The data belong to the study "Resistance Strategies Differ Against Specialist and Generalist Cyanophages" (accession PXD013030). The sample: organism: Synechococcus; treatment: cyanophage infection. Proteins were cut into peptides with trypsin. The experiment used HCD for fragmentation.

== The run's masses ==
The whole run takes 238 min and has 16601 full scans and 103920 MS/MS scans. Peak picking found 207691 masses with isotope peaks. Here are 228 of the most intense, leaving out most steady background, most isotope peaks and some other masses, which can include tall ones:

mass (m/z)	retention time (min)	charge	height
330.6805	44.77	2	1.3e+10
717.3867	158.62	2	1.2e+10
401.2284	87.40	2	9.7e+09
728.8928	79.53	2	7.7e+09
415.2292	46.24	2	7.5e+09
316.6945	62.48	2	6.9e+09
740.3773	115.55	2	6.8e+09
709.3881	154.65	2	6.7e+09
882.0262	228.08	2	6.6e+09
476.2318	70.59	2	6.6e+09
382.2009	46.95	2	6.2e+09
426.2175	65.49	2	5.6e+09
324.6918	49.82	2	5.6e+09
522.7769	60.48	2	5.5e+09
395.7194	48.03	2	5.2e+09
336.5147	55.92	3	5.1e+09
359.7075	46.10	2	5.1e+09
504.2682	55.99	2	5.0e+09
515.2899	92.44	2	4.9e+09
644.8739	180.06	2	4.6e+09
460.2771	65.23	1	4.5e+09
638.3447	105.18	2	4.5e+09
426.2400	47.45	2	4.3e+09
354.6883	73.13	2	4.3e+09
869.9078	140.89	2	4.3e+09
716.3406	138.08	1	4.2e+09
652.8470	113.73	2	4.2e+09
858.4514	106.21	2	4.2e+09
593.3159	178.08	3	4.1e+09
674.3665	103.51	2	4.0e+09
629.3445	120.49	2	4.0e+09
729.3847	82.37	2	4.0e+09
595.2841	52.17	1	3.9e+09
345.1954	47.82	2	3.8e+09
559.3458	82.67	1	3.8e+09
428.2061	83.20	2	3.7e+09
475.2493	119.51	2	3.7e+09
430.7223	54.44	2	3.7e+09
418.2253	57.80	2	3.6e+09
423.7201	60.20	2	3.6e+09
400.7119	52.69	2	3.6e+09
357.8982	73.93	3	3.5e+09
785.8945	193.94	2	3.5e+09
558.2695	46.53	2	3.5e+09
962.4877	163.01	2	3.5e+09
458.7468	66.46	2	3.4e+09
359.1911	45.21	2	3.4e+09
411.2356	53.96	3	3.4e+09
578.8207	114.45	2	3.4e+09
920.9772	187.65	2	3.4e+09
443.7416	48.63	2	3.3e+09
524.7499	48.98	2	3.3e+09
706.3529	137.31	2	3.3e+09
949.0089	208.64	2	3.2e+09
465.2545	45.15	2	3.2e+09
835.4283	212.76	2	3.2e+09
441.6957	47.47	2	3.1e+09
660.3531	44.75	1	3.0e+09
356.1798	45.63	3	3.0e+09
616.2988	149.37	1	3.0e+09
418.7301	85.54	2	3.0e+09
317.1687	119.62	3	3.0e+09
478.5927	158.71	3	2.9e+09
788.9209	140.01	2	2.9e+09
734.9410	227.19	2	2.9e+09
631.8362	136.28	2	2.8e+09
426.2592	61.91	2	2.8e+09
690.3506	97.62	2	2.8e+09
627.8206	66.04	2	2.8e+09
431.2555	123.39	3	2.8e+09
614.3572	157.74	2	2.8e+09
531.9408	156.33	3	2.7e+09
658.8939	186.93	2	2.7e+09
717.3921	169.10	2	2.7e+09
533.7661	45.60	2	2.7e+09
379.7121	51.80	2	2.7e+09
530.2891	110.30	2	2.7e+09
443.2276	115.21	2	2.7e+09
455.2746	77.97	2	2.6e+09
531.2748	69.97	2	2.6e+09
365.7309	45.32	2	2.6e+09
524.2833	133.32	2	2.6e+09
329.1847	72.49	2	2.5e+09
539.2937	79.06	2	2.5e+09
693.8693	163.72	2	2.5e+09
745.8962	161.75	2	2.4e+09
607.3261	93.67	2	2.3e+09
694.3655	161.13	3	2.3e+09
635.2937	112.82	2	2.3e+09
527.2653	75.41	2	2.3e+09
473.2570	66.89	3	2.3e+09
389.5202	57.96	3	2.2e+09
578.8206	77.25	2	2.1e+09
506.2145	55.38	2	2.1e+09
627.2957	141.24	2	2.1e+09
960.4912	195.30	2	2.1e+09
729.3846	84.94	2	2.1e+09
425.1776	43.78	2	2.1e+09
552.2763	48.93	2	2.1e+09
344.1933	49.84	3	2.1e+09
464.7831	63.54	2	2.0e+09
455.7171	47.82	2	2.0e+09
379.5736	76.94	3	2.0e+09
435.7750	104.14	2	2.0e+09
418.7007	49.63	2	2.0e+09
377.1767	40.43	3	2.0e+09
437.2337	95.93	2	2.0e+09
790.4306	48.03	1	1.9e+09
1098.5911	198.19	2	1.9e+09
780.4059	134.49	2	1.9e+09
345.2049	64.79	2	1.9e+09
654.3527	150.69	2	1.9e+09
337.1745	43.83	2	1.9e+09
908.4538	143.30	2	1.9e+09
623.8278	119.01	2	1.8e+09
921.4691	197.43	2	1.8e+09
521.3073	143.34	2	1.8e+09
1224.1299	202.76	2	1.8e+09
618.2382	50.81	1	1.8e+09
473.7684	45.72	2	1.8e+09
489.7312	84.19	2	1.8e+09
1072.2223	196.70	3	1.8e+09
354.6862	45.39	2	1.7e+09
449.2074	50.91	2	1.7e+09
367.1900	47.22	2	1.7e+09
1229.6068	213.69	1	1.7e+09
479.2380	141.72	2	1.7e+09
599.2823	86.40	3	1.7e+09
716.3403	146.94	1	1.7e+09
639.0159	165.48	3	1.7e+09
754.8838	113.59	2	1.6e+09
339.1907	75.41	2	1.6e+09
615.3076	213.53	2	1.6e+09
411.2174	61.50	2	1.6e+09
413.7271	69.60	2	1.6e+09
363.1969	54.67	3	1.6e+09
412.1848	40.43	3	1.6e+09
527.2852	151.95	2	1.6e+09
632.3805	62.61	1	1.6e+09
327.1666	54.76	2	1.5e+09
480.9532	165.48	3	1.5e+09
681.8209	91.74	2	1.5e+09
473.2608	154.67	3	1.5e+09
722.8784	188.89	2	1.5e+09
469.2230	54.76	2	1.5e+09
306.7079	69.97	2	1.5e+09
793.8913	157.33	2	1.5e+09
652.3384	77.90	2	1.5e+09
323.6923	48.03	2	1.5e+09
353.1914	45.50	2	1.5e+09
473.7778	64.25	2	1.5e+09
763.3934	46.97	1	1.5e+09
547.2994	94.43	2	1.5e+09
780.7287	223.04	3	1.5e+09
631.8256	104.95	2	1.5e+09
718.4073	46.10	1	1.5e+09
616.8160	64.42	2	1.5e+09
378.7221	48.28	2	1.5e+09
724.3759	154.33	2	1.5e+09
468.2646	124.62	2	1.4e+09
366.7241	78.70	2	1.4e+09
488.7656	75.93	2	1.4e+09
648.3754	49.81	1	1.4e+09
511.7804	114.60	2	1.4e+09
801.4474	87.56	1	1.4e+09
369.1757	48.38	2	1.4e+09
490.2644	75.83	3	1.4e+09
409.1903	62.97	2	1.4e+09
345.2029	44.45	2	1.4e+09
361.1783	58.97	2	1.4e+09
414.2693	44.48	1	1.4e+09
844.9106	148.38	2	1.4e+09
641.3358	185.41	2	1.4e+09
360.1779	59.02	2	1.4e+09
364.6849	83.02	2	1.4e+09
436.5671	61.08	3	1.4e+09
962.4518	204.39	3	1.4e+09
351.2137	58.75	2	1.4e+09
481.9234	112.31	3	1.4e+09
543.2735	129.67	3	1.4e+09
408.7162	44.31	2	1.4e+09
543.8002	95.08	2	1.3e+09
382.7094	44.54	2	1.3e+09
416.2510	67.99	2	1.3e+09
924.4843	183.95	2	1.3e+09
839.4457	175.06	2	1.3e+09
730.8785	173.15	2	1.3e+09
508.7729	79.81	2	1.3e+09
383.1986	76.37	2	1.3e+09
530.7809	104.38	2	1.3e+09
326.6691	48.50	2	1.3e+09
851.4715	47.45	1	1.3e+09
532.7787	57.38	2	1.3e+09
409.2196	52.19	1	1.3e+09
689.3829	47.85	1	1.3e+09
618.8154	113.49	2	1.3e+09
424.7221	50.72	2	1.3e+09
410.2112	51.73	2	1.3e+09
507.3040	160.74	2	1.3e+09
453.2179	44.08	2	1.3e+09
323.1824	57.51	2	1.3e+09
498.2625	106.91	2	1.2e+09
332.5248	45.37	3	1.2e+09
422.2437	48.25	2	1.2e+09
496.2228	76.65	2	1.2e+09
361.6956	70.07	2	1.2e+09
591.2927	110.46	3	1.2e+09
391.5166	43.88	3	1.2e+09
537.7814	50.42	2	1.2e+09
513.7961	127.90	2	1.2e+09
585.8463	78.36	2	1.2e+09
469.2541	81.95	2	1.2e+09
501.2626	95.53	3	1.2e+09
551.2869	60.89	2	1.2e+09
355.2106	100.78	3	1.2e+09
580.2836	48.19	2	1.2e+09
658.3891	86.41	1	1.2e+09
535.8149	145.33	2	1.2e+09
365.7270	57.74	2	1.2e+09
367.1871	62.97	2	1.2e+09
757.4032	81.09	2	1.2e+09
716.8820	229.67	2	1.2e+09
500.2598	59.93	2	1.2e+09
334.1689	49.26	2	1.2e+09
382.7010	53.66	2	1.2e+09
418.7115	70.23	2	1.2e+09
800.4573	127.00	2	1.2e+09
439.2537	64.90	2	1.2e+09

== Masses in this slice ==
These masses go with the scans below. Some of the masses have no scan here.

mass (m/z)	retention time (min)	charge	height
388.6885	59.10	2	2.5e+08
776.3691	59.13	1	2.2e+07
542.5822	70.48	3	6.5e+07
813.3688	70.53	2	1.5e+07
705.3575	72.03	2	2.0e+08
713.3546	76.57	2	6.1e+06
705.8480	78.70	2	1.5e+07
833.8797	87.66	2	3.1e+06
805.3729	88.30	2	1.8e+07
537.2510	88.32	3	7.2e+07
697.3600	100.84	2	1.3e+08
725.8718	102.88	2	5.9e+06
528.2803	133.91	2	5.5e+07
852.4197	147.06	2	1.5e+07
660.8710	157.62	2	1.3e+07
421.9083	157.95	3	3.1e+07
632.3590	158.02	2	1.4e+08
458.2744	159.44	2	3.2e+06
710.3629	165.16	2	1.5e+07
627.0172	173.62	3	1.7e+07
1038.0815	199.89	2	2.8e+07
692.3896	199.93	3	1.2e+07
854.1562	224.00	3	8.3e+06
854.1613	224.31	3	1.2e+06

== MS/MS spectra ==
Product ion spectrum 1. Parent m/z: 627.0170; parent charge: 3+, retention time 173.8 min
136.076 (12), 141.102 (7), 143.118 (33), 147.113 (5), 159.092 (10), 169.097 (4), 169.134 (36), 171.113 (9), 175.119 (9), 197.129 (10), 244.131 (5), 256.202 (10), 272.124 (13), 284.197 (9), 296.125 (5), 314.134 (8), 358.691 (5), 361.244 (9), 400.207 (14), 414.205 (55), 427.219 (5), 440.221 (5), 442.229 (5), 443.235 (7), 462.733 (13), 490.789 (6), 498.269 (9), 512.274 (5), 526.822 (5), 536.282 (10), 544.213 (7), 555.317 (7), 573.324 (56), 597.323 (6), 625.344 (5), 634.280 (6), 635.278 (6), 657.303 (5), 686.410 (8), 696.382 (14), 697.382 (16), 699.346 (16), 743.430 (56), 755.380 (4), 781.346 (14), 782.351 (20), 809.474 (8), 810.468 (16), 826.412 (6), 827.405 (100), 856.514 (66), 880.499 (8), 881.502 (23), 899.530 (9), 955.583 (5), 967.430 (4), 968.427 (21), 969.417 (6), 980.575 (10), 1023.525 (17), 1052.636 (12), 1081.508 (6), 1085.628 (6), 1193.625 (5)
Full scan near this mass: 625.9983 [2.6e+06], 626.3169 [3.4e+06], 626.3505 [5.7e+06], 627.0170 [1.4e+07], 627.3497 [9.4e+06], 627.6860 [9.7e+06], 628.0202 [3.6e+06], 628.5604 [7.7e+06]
Peptide: [+57.0215]-ILDHYQPVLGLPDTLK, fair, 70%; or ILDH[+57.0215]YQPVLGLPDTLK, speculative, 5%
Too few site-determining ions to place the modification firmly.
Fragment matches (best match): 136.076 -> immonium Y, 143.118 -> a1, 147.113 -> y1, 169.134 -> internal PV-CO, 171.113 -> b1, 197.129 -> internal PV, 256.202 -> a2, 284.197 -> b2, 296.125 -> internal PDT-H2O, 314.134 -> internal PDT, 361.244 -> y3, 414.205 -> b6 2+, 427.219 -> internal LPDT, 462.733 -> b7 2+, 526.822 -> y10 2+, 536.282 -> b4, 544.213 -> internal DHYQ, 555.317 -> y5-H2O, 573.324 -> y5, 597.323 -> b10 2+, 686.410 -> y6, 699.346 -> b5, 743.430 -> y7, 827.405 -> b6, 856.514 -> y8, 955.583 -> y9, 1023.525 -> b8, 1052.636 -> y10, 1193.625 -> b10

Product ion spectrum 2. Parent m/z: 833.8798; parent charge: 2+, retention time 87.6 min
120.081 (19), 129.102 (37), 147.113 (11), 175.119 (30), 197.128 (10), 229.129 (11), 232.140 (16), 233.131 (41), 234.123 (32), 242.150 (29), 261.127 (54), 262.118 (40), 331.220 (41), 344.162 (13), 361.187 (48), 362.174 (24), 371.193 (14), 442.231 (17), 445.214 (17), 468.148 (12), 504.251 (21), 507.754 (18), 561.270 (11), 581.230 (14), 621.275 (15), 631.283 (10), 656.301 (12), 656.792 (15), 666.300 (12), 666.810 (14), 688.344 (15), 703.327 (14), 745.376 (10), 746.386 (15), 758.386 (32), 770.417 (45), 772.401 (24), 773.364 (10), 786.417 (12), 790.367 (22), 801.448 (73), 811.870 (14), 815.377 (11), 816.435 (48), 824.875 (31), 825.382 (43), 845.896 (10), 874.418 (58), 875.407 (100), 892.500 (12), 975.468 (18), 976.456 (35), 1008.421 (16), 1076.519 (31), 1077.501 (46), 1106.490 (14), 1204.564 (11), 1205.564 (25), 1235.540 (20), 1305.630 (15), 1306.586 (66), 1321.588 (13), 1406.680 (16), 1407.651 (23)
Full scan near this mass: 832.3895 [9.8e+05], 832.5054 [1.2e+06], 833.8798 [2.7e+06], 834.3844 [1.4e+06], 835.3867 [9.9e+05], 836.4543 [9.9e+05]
Peptide: NFVAEC[+57.0215]EAGK[+57.0215]PEMK, fair, 70%
Fragment matches: 120.081 -> immonium F, 129.102 -> y1-H2O, 147.113 -> y1, 234.123 -> a2, 261.127 -> y2-NH3, 262.118 -> b2, 344.162 -> b3-NH3, 361.187 -> b3, 504.251 -> y4, 561.270 -> b5, 703.327 -> y12 2+, 746.386 -> y6, 824.875 -> p-H2O 2+, 825.382 -> p-H2O 2+ isotope, 1106.490 -> y9, 1235.540 -> y10, 1306.586 -> y11

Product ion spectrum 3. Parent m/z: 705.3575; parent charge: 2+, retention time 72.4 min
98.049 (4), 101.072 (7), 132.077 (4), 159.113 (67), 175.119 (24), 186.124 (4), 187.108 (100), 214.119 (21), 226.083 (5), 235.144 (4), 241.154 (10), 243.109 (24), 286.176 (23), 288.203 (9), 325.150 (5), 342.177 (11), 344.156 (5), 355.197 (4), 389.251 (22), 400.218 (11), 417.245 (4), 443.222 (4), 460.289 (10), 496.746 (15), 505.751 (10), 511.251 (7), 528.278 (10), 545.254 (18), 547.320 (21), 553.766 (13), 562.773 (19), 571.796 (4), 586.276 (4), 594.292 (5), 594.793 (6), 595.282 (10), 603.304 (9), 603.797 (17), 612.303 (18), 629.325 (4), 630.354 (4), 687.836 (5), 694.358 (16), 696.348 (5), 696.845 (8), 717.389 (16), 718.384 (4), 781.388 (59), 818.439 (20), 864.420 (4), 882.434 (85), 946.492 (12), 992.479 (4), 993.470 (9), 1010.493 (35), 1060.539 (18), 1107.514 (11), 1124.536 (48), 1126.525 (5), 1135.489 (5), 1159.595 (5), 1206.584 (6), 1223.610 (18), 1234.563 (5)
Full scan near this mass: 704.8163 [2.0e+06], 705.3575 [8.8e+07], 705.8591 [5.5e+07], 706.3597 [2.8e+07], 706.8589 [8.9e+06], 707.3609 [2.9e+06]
Peptide: SVVNQTSM[+15.9949]SATIR, firm, 99%
Fragment matches: 101.072 -> immonium Q, 159.113 -> a2, 175.119 -> y1, 186.124 -> internal VN-CO, 187.108 -> b2, 214.119 -> internal VN, 243.109 -> internal NQ, 286.176 -> b3, 288.203 -> y2, 342.177 -> internal VNQ, 344.156 -> internal NQT, 389.251 -> y3, 400.218 -> b4, 443.222 -> internal VNQT, 460.289 -> y4, 496.746 -> y9-H2O 2+, 505.751 -> y9 2+, 511.251 -> b5-NH3, 528.278 -> b5, 547.320 -> y5, 553.766 -> y10-H2O 2+, 562.773 -> y10 2+, 603.304 -> y11-H2O 2+, 603.797 -> y11-NH3 2+, 612.303 -> y11 2+, 629.325 -> b6, 630.354 -> y6-CH4SO, 694.358 -> y6, 696.348 -> p-H2O 2+, 696.845 -> p-NH3 2+, 717.389 -> y7-CH4SO, 781.388 -> y7, 818.439 -> y8-CH4SO, 864.420 -> y8-H2O, 882.434 -> y8, 946.492 -> y9-CH4SO, 992.479 -> y9-H2O, 993.470 -> y9-NH3, 1010.493 -> y9, 1060.539 -> y10-CH4SO, 1107.514 -> y10-NH3, 1124.536 -> y10, 1206.584 -> y11-NH3, 1223.610 -> y11

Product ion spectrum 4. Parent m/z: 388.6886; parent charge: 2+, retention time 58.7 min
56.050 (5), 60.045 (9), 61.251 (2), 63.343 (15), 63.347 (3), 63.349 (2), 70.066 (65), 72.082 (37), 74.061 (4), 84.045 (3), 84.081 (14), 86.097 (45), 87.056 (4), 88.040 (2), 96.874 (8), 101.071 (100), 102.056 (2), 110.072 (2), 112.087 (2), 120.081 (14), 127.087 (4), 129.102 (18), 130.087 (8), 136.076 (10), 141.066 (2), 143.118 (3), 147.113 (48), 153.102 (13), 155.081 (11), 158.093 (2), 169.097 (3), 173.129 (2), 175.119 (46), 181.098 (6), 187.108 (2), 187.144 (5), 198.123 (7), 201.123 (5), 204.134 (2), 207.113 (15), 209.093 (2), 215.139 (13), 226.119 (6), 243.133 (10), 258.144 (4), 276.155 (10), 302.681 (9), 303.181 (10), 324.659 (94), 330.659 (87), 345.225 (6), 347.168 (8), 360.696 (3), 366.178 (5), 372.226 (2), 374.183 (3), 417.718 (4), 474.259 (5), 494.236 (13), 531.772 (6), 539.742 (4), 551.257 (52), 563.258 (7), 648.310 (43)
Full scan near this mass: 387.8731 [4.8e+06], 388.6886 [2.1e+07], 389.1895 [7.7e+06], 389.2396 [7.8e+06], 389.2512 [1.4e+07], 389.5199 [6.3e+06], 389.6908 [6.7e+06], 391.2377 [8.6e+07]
Peptide: [+57.0215]-APGFGDR, good, 85%
Fragment matches: 70.066 -> immonium P, 88.040 -> immonium D, 101.071 -> a1, 112.087 -> immonium R-NH3, 120.081 -> immonium F, 127.087 -> internal PG-CO, 155.081 -> internal PG, 158.093 -> y1-NH3, 175.119 -> y1, 198.123 -> a2, 226.119 -> b2, 324.659 -> y6 2+, 347.168 -> y3, 494.236 -> y4, 551.257 -> y5, 648.310 -> y6

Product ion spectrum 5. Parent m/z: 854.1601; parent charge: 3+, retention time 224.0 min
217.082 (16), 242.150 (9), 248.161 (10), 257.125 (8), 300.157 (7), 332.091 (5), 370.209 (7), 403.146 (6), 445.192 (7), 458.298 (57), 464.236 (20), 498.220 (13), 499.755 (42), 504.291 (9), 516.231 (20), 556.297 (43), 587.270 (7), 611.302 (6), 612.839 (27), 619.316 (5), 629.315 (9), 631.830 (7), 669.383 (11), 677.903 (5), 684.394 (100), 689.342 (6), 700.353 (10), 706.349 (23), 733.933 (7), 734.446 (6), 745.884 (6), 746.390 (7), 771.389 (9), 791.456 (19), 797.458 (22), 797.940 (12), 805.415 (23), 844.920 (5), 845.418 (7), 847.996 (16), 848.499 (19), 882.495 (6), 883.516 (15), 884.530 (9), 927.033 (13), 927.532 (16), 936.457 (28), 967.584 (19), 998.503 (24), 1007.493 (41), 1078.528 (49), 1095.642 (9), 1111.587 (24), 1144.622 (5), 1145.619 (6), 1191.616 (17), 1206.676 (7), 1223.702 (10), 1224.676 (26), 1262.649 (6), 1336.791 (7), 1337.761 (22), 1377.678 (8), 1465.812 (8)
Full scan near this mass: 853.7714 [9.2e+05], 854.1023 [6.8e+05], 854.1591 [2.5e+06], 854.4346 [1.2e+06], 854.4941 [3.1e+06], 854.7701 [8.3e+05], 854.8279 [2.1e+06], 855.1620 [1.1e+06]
Peptide: RASANSPTAAALLLQQLGIPEPLTK, good, 90%
Fragment matches: 242.150 -> internal LQ, 248.161 -> y2, 257.125 -> internal QQ, 370.209 -> internal LQQ, 458.298 -> y4, 464.236 -> b10 2+, 499.755 -> b11 2+, 556.297 -> b12 2+, 612.839 -> b13 2+, 669.383 -> b14 2+, 684.394 -> y6, 882.495 -> b18 2+, 967.584 -> y9, 998.503 -> b11, 1095.642 -> y10, 1111.587 -> b12, 1223.702 -> y11, 1224.676 -> b13, 1336.791 -> y12, 1337.761 -> b14, 1465.812 -> b15

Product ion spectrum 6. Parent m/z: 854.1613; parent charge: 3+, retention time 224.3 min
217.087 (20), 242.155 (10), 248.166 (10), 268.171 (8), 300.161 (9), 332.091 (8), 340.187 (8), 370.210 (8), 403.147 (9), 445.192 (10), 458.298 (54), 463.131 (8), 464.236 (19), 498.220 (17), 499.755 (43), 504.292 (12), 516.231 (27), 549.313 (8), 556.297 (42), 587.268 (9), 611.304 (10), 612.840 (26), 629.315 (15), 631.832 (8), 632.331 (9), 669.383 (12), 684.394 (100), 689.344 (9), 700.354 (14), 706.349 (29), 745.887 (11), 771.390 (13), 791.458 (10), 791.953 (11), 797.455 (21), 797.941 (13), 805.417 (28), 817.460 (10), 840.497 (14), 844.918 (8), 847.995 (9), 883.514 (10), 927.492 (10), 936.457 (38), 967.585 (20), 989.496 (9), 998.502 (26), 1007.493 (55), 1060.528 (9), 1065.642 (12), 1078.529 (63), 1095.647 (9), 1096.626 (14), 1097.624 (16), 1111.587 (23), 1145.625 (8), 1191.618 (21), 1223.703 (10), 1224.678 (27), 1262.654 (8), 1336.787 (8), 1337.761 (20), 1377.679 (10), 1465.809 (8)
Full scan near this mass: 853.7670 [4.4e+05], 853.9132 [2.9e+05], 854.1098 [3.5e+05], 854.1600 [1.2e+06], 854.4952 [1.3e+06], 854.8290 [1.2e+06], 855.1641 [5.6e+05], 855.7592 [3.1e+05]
Same precursor as scan 5 and at about the same time. Shared peaks include scan 5's b14 2+, b15, y4, y6, y9, y10, y11 and y12.
Peptide: RASANSPTAAALLLQQLGIPEPLTK, good, 90%
Fragment matches: 340.187 -> internal IPE, 370.210 -> internal LQQ, 458.298 -> y4, 464.236 -> b10 2+, 499.755 -> b11 2+, 556.297 -> b12 2+, 612.840 -> b13 2+, 669.383 -> b14 2+, 684.394 -> y6, 967.585 -> y9, 998.502 -> b11, 1095.647 -> y10, 1111.587 -> b12, 1223.703 -> y11, 1224.678 -> b13, 1336.787 -> y12, 1337.761 -> b14, 1465.809 -> b15

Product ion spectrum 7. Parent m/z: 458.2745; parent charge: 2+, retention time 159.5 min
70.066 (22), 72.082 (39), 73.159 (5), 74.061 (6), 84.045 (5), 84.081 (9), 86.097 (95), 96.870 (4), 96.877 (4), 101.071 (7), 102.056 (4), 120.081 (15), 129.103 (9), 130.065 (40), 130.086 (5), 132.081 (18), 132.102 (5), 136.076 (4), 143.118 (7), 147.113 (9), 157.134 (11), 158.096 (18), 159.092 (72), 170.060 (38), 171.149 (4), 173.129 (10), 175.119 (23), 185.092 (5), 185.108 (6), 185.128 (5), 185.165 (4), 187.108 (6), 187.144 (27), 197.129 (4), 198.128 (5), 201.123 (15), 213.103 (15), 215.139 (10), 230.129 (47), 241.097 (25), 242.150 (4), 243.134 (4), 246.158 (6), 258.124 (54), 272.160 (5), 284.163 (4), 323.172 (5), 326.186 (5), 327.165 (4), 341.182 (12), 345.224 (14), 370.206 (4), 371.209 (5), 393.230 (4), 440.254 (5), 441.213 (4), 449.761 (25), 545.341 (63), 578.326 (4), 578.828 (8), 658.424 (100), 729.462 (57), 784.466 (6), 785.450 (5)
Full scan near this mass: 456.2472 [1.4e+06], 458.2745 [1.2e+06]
Peptide: WALSLVAR, firm, 99%
Fragment matches: 72.082 -> immonium V, 86.097 -> immonium L/I, 157.134 -> internal AL-CO, 159.092 -> immonium W, 173.129 -> internal LS-CO, 175.119 -> y1, 185.128 -> internal AL, 201.123 -> internal LS, 230.129 -> a2, 246.158 -> y2, 258.124 -> b2, 272.160 -> internal ALS, 345.224 -> y3, 371.209 -> b3, 449.761 -> p-NH3 2+, 545.341 -> y5, 658.424 -> y6, 729.462 -> y7

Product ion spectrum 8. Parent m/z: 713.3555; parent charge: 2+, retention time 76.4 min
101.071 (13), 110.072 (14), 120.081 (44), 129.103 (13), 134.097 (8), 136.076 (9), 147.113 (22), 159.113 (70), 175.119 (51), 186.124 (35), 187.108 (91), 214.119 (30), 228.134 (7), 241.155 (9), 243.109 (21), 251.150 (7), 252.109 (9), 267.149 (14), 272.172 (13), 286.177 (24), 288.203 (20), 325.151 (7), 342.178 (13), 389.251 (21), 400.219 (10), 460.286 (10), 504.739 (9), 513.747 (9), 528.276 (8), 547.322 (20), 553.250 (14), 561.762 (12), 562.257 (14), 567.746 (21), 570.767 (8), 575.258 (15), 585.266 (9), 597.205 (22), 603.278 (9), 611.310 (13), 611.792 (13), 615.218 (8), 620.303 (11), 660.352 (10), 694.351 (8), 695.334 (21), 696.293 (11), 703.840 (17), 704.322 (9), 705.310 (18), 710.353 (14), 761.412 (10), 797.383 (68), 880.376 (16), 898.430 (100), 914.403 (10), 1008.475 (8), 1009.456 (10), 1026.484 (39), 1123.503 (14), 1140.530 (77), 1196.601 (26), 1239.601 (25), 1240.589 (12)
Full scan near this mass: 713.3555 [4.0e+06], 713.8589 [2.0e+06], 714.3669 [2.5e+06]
Relative to scan 3, this peptide measures about 16.00 Da heavier. Shared peaks include scan 3's b3, b4, b5, y1, y2, y3, y4 and y5. Moved by the same mass, divided by the ion's charge: that scan's y6 to 710.353, y7 to 797.383, y8 to 898.430, y9 to 1026.484, y9 2+ to 513.747.
Peptide: SVVNQTSM[+31.9898]SATIR, good, 90%
Fragment matches: 101.071 -> immonium Q, 159.113 -> a2, 175.119 -> y1, 186.124 -> internal VN-CO, 187.108 -> b2, 214.119 -> internal VN, 243.109 -> internal NQ, 286.177 -> b3, 288.203 -> y2, 342.178 -> internal VNQ, 389.251 -> y3, 400.219 -> b4, 460.286 -> y4, 504.739 -> y9-H2O 2+, 513.747 -> y9 2+, 528.276 -> b5, 547.322 -> y5, 561.762 -> y10-H2O 2+, 562.257 -> y10-NH3 2+, 570.767 -> y10 2+, 611.310 -> b6-H2O, 611.792 -> y11-NH3 2+, 620.303 -> y11 2+, 710.353 -> y6, 797.383 -> y7, 898.430 -> y8, 1008.475 -> y9-H2O, 1009.456 -> y9-NH3, 1026.484 -> y9, 1123.503 -> y10-NH3, 1140.530 -> y10, 1239.601 -> y11

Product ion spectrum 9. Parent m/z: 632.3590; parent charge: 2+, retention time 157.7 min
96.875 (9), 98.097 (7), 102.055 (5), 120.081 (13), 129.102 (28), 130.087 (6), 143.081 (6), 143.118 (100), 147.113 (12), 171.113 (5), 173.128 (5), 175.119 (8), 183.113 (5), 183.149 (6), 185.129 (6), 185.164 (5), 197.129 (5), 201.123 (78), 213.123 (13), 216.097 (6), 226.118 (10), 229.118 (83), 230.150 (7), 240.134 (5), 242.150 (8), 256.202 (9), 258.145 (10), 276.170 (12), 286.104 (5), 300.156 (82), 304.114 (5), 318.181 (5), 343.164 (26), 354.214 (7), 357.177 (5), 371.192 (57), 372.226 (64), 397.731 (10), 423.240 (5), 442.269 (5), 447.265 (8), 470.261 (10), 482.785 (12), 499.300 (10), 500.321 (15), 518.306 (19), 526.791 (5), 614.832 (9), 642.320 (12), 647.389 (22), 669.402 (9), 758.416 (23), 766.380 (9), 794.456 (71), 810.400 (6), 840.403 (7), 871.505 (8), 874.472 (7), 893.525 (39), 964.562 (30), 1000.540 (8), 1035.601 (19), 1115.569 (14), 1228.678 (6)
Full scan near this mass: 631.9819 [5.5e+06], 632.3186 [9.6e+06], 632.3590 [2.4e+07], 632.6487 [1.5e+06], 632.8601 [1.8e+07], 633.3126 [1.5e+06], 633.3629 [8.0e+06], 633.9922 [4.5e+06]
Peptide: DLAAVFFKPQK, firm, 99%
Fragment matches: 120.081 -> immonium F, 129.102 -> y1-H2O, 130.087 -> y1-NH3, 143.081 -> internal AA, 143.118 -> internal AV-CO, 147.113 -> y1, 171.113 -> internal AV, 185.129 -> internal LA, 201.123 -> a2, 226.118 -> internal PQ, 229.118 -> b2, 242.150 -> internal AAV, 258.145 -> y2-NH3, 276.170 -> internal FK, 300.156 -> b3, 318.181 -> internal AVF, 354.214 -> y3-H2O, 371.192 -> b4, 372.226 -> y3, 397.731 -> y6 2+, 423.240 -> internal FFK, 442.269 -> a5, 447.265 -> y7 2+, 470.261 -> b5, 482.785 -> y8 2+, 500.321 -> y4, 518.306 -> y9 2+, 647.389 -> y5, 794.456 -> y6, 893.525 -> y7, 964.562 -> y8, 1035.601 -> y9

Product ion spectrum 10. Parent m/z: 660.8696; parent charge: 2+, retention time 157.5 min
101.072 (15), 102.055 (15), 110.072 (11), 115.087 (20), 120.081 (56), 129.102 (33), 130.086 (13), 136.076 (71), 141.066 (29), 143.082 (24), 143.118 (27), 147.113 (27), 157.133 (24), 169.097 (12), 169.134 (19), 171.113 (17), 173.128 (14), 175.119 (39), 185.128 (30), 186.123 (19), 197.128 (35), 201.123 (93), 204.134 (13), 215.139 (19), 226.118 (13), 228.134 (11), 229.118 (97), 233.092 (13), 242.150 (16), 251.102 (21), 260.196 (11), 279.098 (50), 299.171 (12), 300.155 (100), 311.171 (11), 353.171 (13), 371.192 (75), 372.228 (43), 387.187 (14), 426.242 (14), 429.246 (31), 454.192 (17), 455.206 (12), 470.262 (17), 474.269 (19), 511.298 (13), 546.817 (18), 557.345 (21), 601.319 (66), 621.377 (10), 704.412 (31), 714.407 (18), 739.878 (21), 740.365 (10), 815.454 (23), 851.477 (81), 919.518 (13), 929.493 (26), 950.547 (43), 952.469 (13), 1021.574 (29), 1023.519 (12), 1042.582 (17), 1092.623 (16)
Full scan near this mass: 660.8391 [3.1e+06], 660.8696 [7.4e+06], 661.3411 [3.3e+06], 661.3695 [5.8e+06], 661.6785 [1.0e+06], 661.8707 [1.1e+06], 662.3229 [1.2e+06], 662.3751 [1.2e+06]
Relative to scan 9, this peptide measures about 57.02 Da heavier. Recurring here: that scan's b2, b3, b4, b5, y1 and y3. Moved by the same mass, divided by the ion's charge: scan 9's y4 to 557.345, y5 to 704.412, y6 to 851.477, y6 2+ to 426.242, y7 to 950.547.
Peptide: DLAAVFFK[+57.0215]PQK, fair, 70%
Fragment matches: 101.072 -> immonium Q, 115.087 -> internal AA-CO, 120.081 -> immonium F, 129.102 -> y1-H2O, 130.086 -> y1-NH3, 143.082 -> internal AA, 143.118 -> internal AV-CO, 147.113 -> y1, 157.133 -> internal LA-CO, 171.113 -> internal AV, 185.128 -> internal LA, 201.123 -> a2, 226.118 -> internal PQ, 229.118 -> b2, 242.150 -> internal AAV, 300.155 -> b3, 371.192 -> b4, 372.228 -> y3, 426.242 -> y6 2+, 470.262 -> b5, 511.298 -> y8 2+, 546.817 -> y9 2+, 557.345 -> y4, 704.412 -> y5, 851.477 -> y6, 950.547 -> y7, 1021.574 -> y8, 1092.623 -> y9

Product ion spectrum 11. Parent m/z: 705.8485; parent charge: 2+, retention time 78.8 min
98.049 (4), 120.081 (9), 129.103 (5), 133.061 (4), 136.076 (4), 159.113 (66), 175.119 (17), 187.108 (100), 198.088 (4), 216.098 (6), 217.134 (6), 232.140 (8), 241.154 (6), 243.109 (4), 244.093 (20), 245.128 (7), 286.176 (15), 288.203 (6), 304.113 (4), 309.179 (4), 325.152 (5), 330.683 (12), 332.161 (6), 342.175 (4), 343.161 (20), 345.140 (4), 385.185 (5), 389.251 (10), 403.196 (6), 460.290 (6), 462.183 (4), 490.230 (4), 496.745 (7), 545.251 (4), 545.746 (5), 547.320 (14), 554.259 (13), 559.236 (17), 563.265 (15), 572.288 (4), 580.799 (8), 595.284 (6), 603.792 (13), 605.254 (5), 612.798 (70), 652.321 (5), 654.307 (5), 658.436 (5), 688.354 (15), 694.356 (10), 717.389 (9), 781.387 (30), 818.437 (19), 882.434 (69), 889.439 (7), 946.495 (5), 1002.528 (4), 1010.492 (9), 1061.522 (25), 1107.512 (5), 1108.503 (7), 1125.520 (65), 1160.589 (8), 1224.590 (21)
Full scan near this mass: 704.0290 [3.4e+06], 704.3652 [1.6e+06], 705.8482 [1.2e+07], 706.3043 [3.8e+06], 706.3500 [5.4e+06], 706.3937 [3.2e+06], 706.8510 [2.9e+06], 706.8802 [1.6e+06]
Against scan 3, this peptide measures about 0.98 Da heavier. Shared peaks include scan 3's y2, y3, y4, y5, y6, y7, y8 and y9. Moved by the same mass, divided by the ion's charge: scan 3's y10 to 1125.520, y10 2+ to 563.265, y11 to 1224.590, y11 2+ to 612.798.
Peptide: SVVN[+0.9840]QTSM[+15.9949]SATIR, firm, 98%
Fragment matches: 159.113 -> a2, 175.119 -> y1, 187.108 -> b2, 216.098 -> internal N[+0.9840]Q-CO, 244.093 -> internal N[+0.9840]Q, 286.176 -> b3, 288.203 -> y2, 343.161 -> internal VN[+0.9840]Q, 345.140 -> internal N[+0.9840]QT, 389.251 -> y3, 460.290 -> y4, 496.745 -> y9-H2O 2+, 547.320 -> y5, 554.259 -> y10-H2O 2+, 563.265 -> y10 2+, 580.799 -> y11-CH4SO 2+, 603.792 -> y11-H2O 2+, 612.798 -> y11 2+, 694.356 -> y6, 717.389 -> y7-CH4SO, 781.387 -> y7, 818.437 -> y8-CH4SO, 882.434 -> y8, 946.495 -> y9-CH4SO, 1010.492 -> y9, 1061.522 -> y10-CH4SO, 1107.512 -> y10-H2O, 1108.503 -> y10-NH3, 1125.520 -> y10, 1160.589 -> y11-CH4SO, 1224.590 -> y11

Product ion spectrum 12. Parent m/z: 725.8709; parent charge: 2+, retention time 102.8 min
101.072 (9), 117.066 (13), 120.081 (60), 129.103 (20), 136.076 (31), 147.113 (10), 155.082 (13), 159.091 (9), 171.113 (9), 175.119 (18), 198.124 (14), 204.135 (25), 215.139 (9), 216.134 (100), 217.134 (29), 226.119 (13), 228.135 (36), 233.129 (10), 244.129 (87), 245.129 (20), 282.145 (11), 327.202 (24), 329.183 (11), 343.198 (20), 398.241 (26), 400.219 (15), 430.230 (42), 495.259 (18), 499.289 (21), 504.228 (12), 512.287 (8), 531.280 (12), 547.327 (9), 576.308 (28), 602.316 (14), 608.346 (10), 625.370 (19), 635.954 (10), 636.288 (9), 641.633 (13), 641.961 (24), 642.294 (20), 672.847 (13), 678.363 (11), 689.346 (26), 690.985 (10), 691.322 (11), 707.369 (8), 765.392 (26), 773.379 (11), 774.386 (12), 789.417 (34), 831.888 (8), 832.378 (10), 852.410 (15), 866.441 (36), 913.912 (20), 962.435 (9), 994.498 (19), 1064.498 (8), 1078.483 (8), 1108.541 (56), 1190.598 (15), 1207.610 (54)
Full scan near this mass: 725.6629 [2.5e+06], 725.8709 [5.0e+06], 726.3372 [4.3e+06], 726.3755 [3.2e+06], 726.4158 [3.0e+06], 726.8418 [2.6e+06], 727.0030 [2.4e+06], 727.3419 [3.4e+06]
Peptide: [+57.0215]-SVVNQTSMSATIR, fair, 65%
Fragment matches: 101.072 -> immonium Q, 117.066 -> a1, 175.119 -> y1, 216.134 -> a2, 226.119 -> b2-H2O, 244.129 -> b2, 343.198 -> b3, 678.363 -> y6, 765.392 -> y7, 773.379 -> b7, 866.441 -> y8, 994.498 -> y9, 1108.541 -> y10, 1207.610 -> y11

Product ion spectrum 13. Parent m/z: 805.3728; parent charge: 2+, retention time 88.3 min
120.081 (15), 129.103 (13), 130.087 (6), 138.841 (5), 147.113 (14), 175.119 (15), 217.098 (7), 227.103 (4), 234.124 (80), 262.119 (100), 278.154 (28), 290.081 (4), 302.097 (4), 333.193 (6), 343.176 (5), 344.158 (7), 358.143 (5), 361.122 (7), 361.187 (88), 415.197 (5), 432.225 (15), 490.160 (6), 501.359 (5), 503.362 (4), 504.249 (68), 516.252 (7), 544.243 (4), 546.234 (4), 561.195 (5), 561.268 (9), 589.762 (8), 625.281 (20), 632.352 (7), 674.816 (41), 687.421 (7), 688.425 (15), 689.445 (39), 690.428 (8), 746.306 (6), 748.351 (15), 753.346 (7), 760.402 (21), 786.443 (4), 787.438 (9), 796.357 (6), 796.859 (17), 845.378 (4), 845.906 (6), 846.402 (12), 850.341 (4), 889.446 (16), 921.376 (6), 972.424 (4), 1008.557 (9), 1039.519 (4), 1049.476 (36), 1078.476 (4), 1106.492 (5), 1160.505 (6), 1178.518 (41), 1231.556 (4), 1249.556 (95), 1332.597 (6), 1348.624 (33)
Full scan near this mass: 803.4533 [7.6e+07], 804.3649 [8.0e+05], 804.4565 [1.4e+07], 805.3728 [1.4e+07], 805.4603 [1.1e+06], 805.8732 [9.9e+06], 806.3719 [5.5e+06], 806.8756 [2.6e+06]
Peptide: NFVAEC[+57.0215]EAGKPEMK, firm, 99%
Fragment matches: 120.081 -> immonium F, 129.103 -> y1-H2O, 130.087 -> y1-NH3, 147.113 -> y1, 227.103 -> internal PE, 234.124 -> a2, 262.119 -> b2, 278.154 -> y2, 290.081 -> internal EC[+57.0215], 333.193 -> a3, 343.176 -> b3-H2O, 344.158 -> b3-NH3, 358.143 -> internal PEM, 361.187 -> b3, 415.197 -> b4-NH3, 432.225 -> b4, 490.160 -> internal AEC[+57.0215]E, 504.249 -> y4, 544.243 -> b5-NH3, 561.268 -> b5, 589.762 -> y10 2+, 625.281 -> y11 2+, 674.816 -> y12 2+, 748.351 -> y13 2+, 760.402 -> y7, 796.859 -> p-NH3 2+, 850.341 -> b7, 889.446 -> y8, 921.376 -> b8, 1049.476 -> y9, 1106.492 -> b10, 1160.505 -> y10-H2O, 1178.518 -> y10, 1231.556 -> y11-H2O, 1249.556 -> y11, 1332.597 -> b12, 1348.624 -> y12

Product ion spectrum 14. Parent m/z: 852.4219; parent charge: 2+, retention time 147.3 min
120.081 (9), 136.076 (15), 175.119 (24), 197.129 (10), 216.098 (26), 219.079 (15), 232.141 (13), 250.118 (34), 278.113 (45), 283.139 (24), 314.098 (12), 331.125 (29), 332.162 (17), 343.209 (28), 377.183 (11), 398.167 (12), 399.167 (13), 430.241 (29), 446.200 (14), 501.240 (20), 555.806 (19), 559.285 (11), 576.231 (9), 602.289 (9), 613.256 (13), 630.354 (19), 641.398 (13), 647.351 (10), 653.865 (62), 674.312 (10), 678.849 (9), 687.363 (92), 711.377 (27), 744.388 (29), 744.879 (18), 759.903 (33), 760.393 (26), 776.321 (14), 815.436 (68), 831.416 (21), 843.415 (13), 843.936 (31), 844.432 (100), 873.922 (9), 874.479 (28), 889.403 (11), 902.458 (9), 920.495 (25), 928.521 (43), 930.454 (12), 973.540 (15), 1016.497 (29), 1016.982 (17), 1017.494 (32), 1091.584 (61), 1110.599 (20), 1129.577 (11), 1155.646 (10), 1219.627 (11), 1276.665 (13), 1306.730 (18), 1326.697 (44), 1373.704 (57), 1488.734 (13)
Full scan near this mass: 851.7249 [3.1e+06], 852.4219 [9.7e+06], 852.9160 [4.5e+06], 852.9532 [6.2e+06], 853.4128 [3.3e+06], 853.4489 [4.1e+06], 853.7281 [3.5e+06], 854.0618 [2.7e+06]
Peptide: SQDPGQYIANSLSPAR, firm, 99%
Fragment matches: 136.076 -> immonium Y, 175.119 -> y1, 216.098 -> b2, 283.139 -> internal PGQ, 314.098 -> b3-NH3, 331.125 -> b3, 343.209 -> y3, 398.167 -> internal QDPG, 430.241 -> y4, 446.200 -> internal PGQY, 559.285 -> internal PGQYI, 613.256 -> b6, 630.354 -> y6, 678.849 -> y13-NH3 2+, 687.363 -> y13 2+, 744.879 -> y14 2+, 776.321 -> b7, 815.436 -> y8, 843.415 -> p-H2O 2+, 889.403 -> b8, 928.521 -> y9, 1091.584 -> y10, 1276.665 -> y12, 1373.704 -> y13, 1488.734 -> y14

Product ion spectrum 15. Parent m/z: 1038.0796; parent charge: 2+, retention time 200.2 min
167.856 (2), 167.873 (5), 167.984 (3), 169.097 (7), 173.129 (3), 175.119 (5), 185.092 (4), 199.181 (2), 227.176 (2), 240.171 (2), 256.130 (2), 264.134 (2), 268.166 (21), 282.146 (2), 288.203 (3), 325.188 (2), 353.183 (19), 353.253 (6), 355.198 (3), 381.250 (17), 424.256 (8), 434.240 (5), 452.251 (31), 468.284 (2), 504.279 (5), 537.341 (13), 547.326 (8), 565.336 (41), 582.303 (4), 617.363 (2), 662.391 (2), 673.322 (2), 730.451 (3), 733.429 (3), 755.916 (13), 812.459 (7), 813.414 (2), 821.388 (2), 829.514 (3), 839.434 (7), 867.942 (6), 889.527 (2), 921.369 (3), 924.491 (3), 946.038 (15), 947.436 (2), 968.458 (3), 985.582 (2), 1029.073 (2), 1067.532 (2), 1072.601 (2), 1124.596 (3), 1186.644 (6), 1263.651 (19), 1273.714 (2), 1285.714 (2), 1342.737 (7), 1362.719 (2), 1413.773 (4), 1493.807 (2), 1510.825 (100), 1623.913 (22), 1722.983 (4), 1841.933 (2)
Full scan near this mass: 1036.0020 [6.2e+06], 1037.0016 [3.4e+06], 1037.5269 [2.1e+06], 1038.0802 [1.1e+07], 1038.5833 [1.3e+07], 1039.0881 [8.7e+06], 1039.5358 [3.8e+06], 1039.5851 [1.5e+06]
Peptide: PSPAVLPAGVNQDVLLSELR, firm, 99%
Fragment matches: 169.097 -> internal PA, 175.119 -> y1, 185.092 -> b2, 199.181 -> internal LL-CO, 227.176 -> internal LL, 256.130 -> internal SPA, 264.134 -> b3-H2O, 268.166 -> internal PAV, 282.146 -> b3, 288.203 -> y2, 325.188 -> a4, 353.183 -> b4, 355.198 -> internal SPAV, 381.250 -> internal PAVL, 424.256 -> a5, 434.240 -> b5-H2O, 452.251 -> b5, 504.279 -> y4, 537.341 -> a6, 547.326 -> b6-H2O, 565.336 -> b6, 617.363 -> y5, 662.391 -> b7, 730.451 -> y6, 733.429 -> b8, 755.916 -> y14 2+, 812.459 -> y15 2+, 829.514 -> y7, 946.038 -> y18 2+, 1029.073 -> p-H2O 2+, 1072.601 -> y9, 1186.644 -> y10, 1285.714 -> y11, 1342.737 -> y12, 1413.773 -> y13, 1493.807 -> y14-NH3, 1510.825 -> y14, 1623.913 -> y15, 1722.983 -> y16

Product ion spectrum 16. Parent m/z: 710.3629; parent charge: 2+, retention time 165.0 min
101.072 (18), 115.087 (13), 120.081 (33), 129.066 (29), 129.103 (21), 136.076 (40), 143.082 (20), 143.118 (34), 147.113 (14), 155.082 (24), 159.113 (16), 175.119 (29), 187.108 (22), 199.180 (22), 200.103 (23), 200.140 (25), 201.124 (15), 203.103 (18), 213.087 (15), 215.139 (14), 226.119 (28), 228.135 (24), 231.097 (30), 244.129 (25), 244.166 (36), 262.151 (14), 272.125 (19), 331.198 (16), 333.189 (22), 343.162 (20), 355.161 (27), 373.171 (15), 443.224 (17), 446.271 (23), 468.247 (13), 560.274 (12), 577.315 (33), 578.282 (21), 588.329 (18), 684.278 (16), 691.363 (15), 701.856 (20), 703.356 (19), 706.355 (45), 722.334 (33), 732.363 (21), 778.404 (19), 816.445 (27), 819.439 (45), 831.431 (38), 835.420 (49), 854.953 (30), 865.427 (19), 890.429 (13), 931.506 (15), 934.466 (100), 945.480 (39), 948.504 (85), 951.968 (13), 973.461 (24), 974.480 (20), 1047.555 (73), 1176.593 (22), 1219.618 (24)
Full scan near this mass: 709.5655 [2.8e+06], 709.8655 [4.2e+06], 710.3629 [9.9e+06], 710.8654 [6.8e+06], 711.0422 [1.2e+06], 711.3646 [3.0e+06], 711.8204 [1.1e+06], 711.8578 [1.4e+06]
Peptide: AATELDLEMIASR, firm, 99%
Fragment matches: 115.087 -> a2, 143.082 -> b2, 175.119 -> y1, 226.119 -> b3-H2O, 244.129 -> b3, 262.151 -> y2, 333.189 -> y3, 355.161 -> b4-H2O, 373.171 -> b4, 446.271 -> y4, 468.247 -> b5-H2O, 577.315 -> y5, 706.355 -> y6, 819.439 -> y7, 934.466 -> y8, 1047.555 -> y9, 1176.593 -> y10

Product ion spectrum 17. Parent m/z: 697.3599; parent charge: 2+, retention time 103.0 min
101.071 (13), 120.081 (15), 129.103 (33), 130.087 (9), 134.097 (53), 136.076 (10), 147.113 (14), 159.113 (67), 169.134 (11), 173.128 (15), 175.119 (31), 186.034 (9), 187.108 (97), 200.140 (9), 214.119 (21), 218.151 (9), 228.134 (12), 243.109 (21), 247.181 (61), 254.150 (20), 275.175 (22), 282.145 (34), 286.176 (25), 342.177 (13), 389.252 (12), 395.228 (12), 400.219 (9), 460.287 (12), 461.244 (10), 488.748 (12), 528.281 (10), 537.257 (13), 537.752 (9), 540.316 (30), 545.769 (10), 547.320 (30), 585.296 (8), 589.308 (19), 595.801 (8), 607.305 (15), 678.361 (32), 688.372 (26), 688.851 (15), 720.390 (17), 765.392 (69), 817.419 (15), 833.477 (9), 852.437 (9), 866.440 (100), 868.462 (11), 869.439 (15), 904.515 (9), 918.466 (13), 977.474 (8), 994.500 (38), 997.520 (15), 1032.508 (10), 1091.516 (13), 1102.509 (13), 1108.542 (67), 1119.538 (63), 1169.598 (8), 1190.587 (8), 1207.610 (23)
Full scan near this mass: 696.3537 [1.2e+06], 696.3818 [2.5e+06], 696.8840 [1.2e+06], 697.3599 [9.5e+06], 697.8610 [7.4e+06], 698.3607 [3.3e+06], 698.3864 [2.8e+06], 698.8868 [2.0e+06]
Relative to scan 3, the neutral mass is about 16.00 Da lighter. Recurring here: scan 3's b2, b3, b4, b5, y1, y3, y4 and y5. Shifted by that mass: scan 3's y6 to 678.361, y7 to 765.392, y8 to 866.440, y9 to 994.500, y10 to 1108.542.
Peptide: SVVNQTSMSATIR, firm, 99%
Fragment matches: 101.071 -> immonium Q, 159.113 -> a2, 175.119 -> y1, 187.108 -> b2, 214.119 -> internal VN, 243.109 -> internal NQ, 286.176 -> b3, 342.177 -> internal VNQ, 389.252 -> y3, 400.219 -> b4, 460.287 -> y4, 488.748 -> y9-H2O 2+, 528.281 -> b5, 545.769 -> y10-H2O 2+, 547.320 -> y5, 595.801 -> y11-NH3 2+, 678.361 -> y6, 688.851 -> p-NH3 2+, 765.392 -> y7, 866.440 -> y8, 977.474 -> y9-NH3, 994.500 -> y9, 1091.516 -> y10-NH3, 1108.542 -> y10, 1190.587 -> y11-NH3, 1207.610 -> y11

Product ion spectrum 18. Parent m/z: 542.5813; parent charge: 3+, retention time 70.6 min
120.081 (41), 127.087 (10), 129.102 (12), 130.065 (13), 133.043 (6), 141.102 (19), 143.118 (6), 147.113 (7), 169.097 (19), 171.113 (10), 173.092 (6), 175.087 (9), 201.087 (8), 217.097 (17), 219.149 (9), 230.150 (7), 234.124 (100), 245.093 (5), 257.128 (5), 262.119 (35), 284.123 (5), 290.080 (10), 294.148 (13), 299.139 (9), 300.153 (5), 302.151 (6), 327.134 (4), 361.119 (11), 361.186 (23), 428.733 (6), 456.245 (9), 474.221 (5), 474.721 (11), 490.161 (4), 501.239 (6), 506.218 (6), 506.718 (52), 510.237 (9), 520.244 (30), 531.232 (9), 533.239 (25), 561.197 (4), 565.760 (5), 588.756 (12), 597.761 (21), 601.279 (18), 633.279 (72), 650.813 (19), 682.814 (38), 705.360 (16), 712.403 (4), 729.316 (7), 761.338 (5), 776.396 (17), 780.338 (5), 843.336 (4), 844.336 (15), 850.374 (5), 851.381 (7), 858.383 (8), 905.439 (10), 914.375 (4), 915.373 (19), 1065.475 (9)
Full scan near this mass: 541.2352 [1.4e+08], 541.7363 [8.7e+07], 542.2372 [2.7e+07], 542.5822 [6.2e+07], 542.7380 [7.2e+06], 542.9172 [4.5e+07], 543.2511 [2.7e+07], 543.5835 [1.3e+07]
Compared with scan 13, this peptide measures about 15.99 Da heavier. Shared peaks include that scan's b2, b3 and y1. Shifted by that mass: scan 13's y2 to 294.148, y4 to 520.244, y7 to 776.396, y8 to 905.439, y9 to 1065.475.
Peptide: NFVAEC[+57.0215]EAGKPEM[+15.9949]K, firm, 99%
Fragment matches: 120.081 -> immonium F, 129.102 -> y1-H2O, 133.043 -> immonium C(cam), 143.118 -> internal VA-CO, 147.113 -> y1, 171.113 -> internal VA, 173.092 -> internal AE-CO, 201.087 -> internal AE, 230.150 -> y2-CH4SO, 234.124 -> a2, 245.093 -> b2-NH3, 262.119 -> b2, 290.080 -> internal EC[+57.0215], 294.148 -> y2, 300.153 -> internal VAE, 361.119 -> internal AEC[+57.0215], 361.186 -> b3, 456.245 -> y4-CH4SO, 490.161 -> internal AEC[+57.0215]E, 501.239 -> y9-CH4SO 2+, 520.244 -> y4, 533.239 -> y9 2+, 565.760 -> y10-CH4SO 2+, 588.756 -> y10-H2O 2+, 597.761 -> y10 2+, 601.279 -> y11-CH4SO 2+, 633.279 -> y11 2+, 650.813 -> y12-CH4SO 2+, 682.814 -> y12 2+, 705.360 -> y6, 712.403 -> y7-CH4SO, 776.396 -> y7, 905.439 -> y8, 1065.475 -> y9

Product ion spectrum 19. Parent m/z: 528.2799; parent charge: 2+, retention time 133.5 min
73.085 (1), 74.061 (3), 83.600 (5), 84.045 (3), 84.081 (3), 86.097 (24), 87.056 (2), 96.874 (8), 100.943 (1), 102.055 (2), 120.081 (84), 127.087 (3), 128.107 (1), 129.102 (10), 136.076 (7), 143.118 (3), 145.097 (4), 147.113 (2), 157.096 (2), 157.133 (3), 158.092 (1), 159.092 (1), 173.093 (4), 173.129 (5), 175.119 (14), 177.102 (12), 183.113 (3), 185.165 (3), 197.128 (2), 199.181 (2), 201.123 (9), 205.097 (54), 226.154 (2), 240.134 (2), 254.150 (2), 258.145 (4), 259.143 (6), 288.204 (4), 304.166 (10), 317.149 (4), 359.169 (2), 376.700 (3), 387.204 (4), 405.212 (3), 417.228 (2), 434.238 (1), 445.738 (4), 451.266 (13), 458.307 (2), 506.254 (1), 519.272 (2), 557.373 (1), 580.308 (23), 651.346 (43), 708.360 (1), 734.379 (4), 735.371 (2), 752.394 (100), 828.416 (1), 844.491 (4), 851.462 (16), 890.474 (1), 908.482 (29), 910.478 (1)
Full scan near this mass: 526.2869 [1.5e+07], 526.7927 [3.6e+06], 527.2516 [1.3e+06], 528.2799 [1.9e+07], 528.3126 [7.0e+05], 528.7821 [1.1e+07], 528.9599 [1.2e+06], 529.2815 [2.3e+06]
Peptide: FGVTAEYLR, firm, 99%
Fragment matches: 74.061 -> immonium T, 84.045 -> immonium E-H2O, 86.097 -> immonium L/I, 102.055 -> immonium E, 120.081 -> immonium F, 129.102 -> internal GV-CO, 136.076 -> immonium Y, 145.097 -> internal TA-CO, 157.096 -> internal GV, 158.092 -> y1-NH3, 173.093 -> internal TA, 173.129 -> internal VT-CO, 175.119 -> y1, 177.102 -> a2, 183.113 -> internal VT-H2O, 201.123 -> internal VT, 205.097 -> b2, 240.134 -> internal GVT-H2O, 258.145 -> internal GVT, 288.204 -> y2, 304.166 -> b3, 376.700 -> y6 2+, 387.204 -> b4-H2O, 405.212 -> b4, 417.228 -> y7-H2O 2+, 434.238 -> y3-NH3, 445.738 -> y8-H2O 2+, 451.266 -> y3, 519.272 -> p-H2O 2+, 580.308 -> y4, 651.346 -> y5, 734.379 -> y6-H2O, 735.371 -> y6-NH3, 752.394 -> y6, 851.462 -> y7, 890.474 -> y8-H2O, 908.482 -> y8

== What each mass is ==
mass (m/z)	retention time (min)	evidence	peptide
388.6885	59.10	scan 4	[+57.0215]-APGFGDR
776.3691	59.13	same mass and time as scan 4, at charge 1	[+57.0215]-APGFGDR
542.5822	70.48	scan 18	NFVAEC[+57.0215]EAGKPEM[+15.9949]K
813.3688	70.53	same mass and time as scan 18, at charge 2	NFVAEC[+57.0215]EAGKPEM[+15.9949]K
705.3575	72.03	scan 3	SVVNQTSM[+15.9949]SATIR
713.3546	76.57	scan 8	SVVNQTSM[+31.9898]SATIR
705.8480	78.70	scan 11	SVVN[+0.9840]QTSM[+15.9949]SATIR
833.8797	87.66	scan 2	NFVAEC[+57.0215]EAGK[+57.0215]PEMK (uncertain)
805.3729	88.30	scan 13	NFVAEC[+57.0215]EAGKPEMK
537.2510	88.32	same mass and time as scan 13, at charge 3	NFVAEC[+57.0215]EAGKPEMK
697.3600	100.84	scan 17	SVVNQTSMSATIR
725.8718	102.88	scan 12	[+57.0215]-SVVNQTSMSATIR (uncertain)
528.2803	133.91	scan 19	FGVTAEYLR
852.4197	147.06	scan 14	SQDPGQYIANSLSPAR
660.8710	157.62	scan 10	DLAAVFFK[+57.0215]PQK (uncertain)
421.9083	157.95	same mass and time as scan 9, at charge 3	DLAAVFFKPQK
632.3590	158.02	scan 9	DLAAVFFKPQK
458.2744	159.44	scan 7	WALSLVAR
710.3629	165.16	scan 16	AATELDLEMIASR
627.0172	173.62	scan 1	[+57.0215]-ILDHYQPVLGLPDTLK (uncertain)
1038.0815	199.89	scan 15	PSPAVLPAGVNQDVLLSELR
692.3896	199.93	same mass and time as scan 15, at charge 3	PSPAVLPAGVNQDVLLSELR
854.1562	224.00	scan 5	RASANSPTAAALLLQQLGIPEPLTK
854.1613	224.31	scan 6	RASANSPTAAALLLQQLGIPEPLTK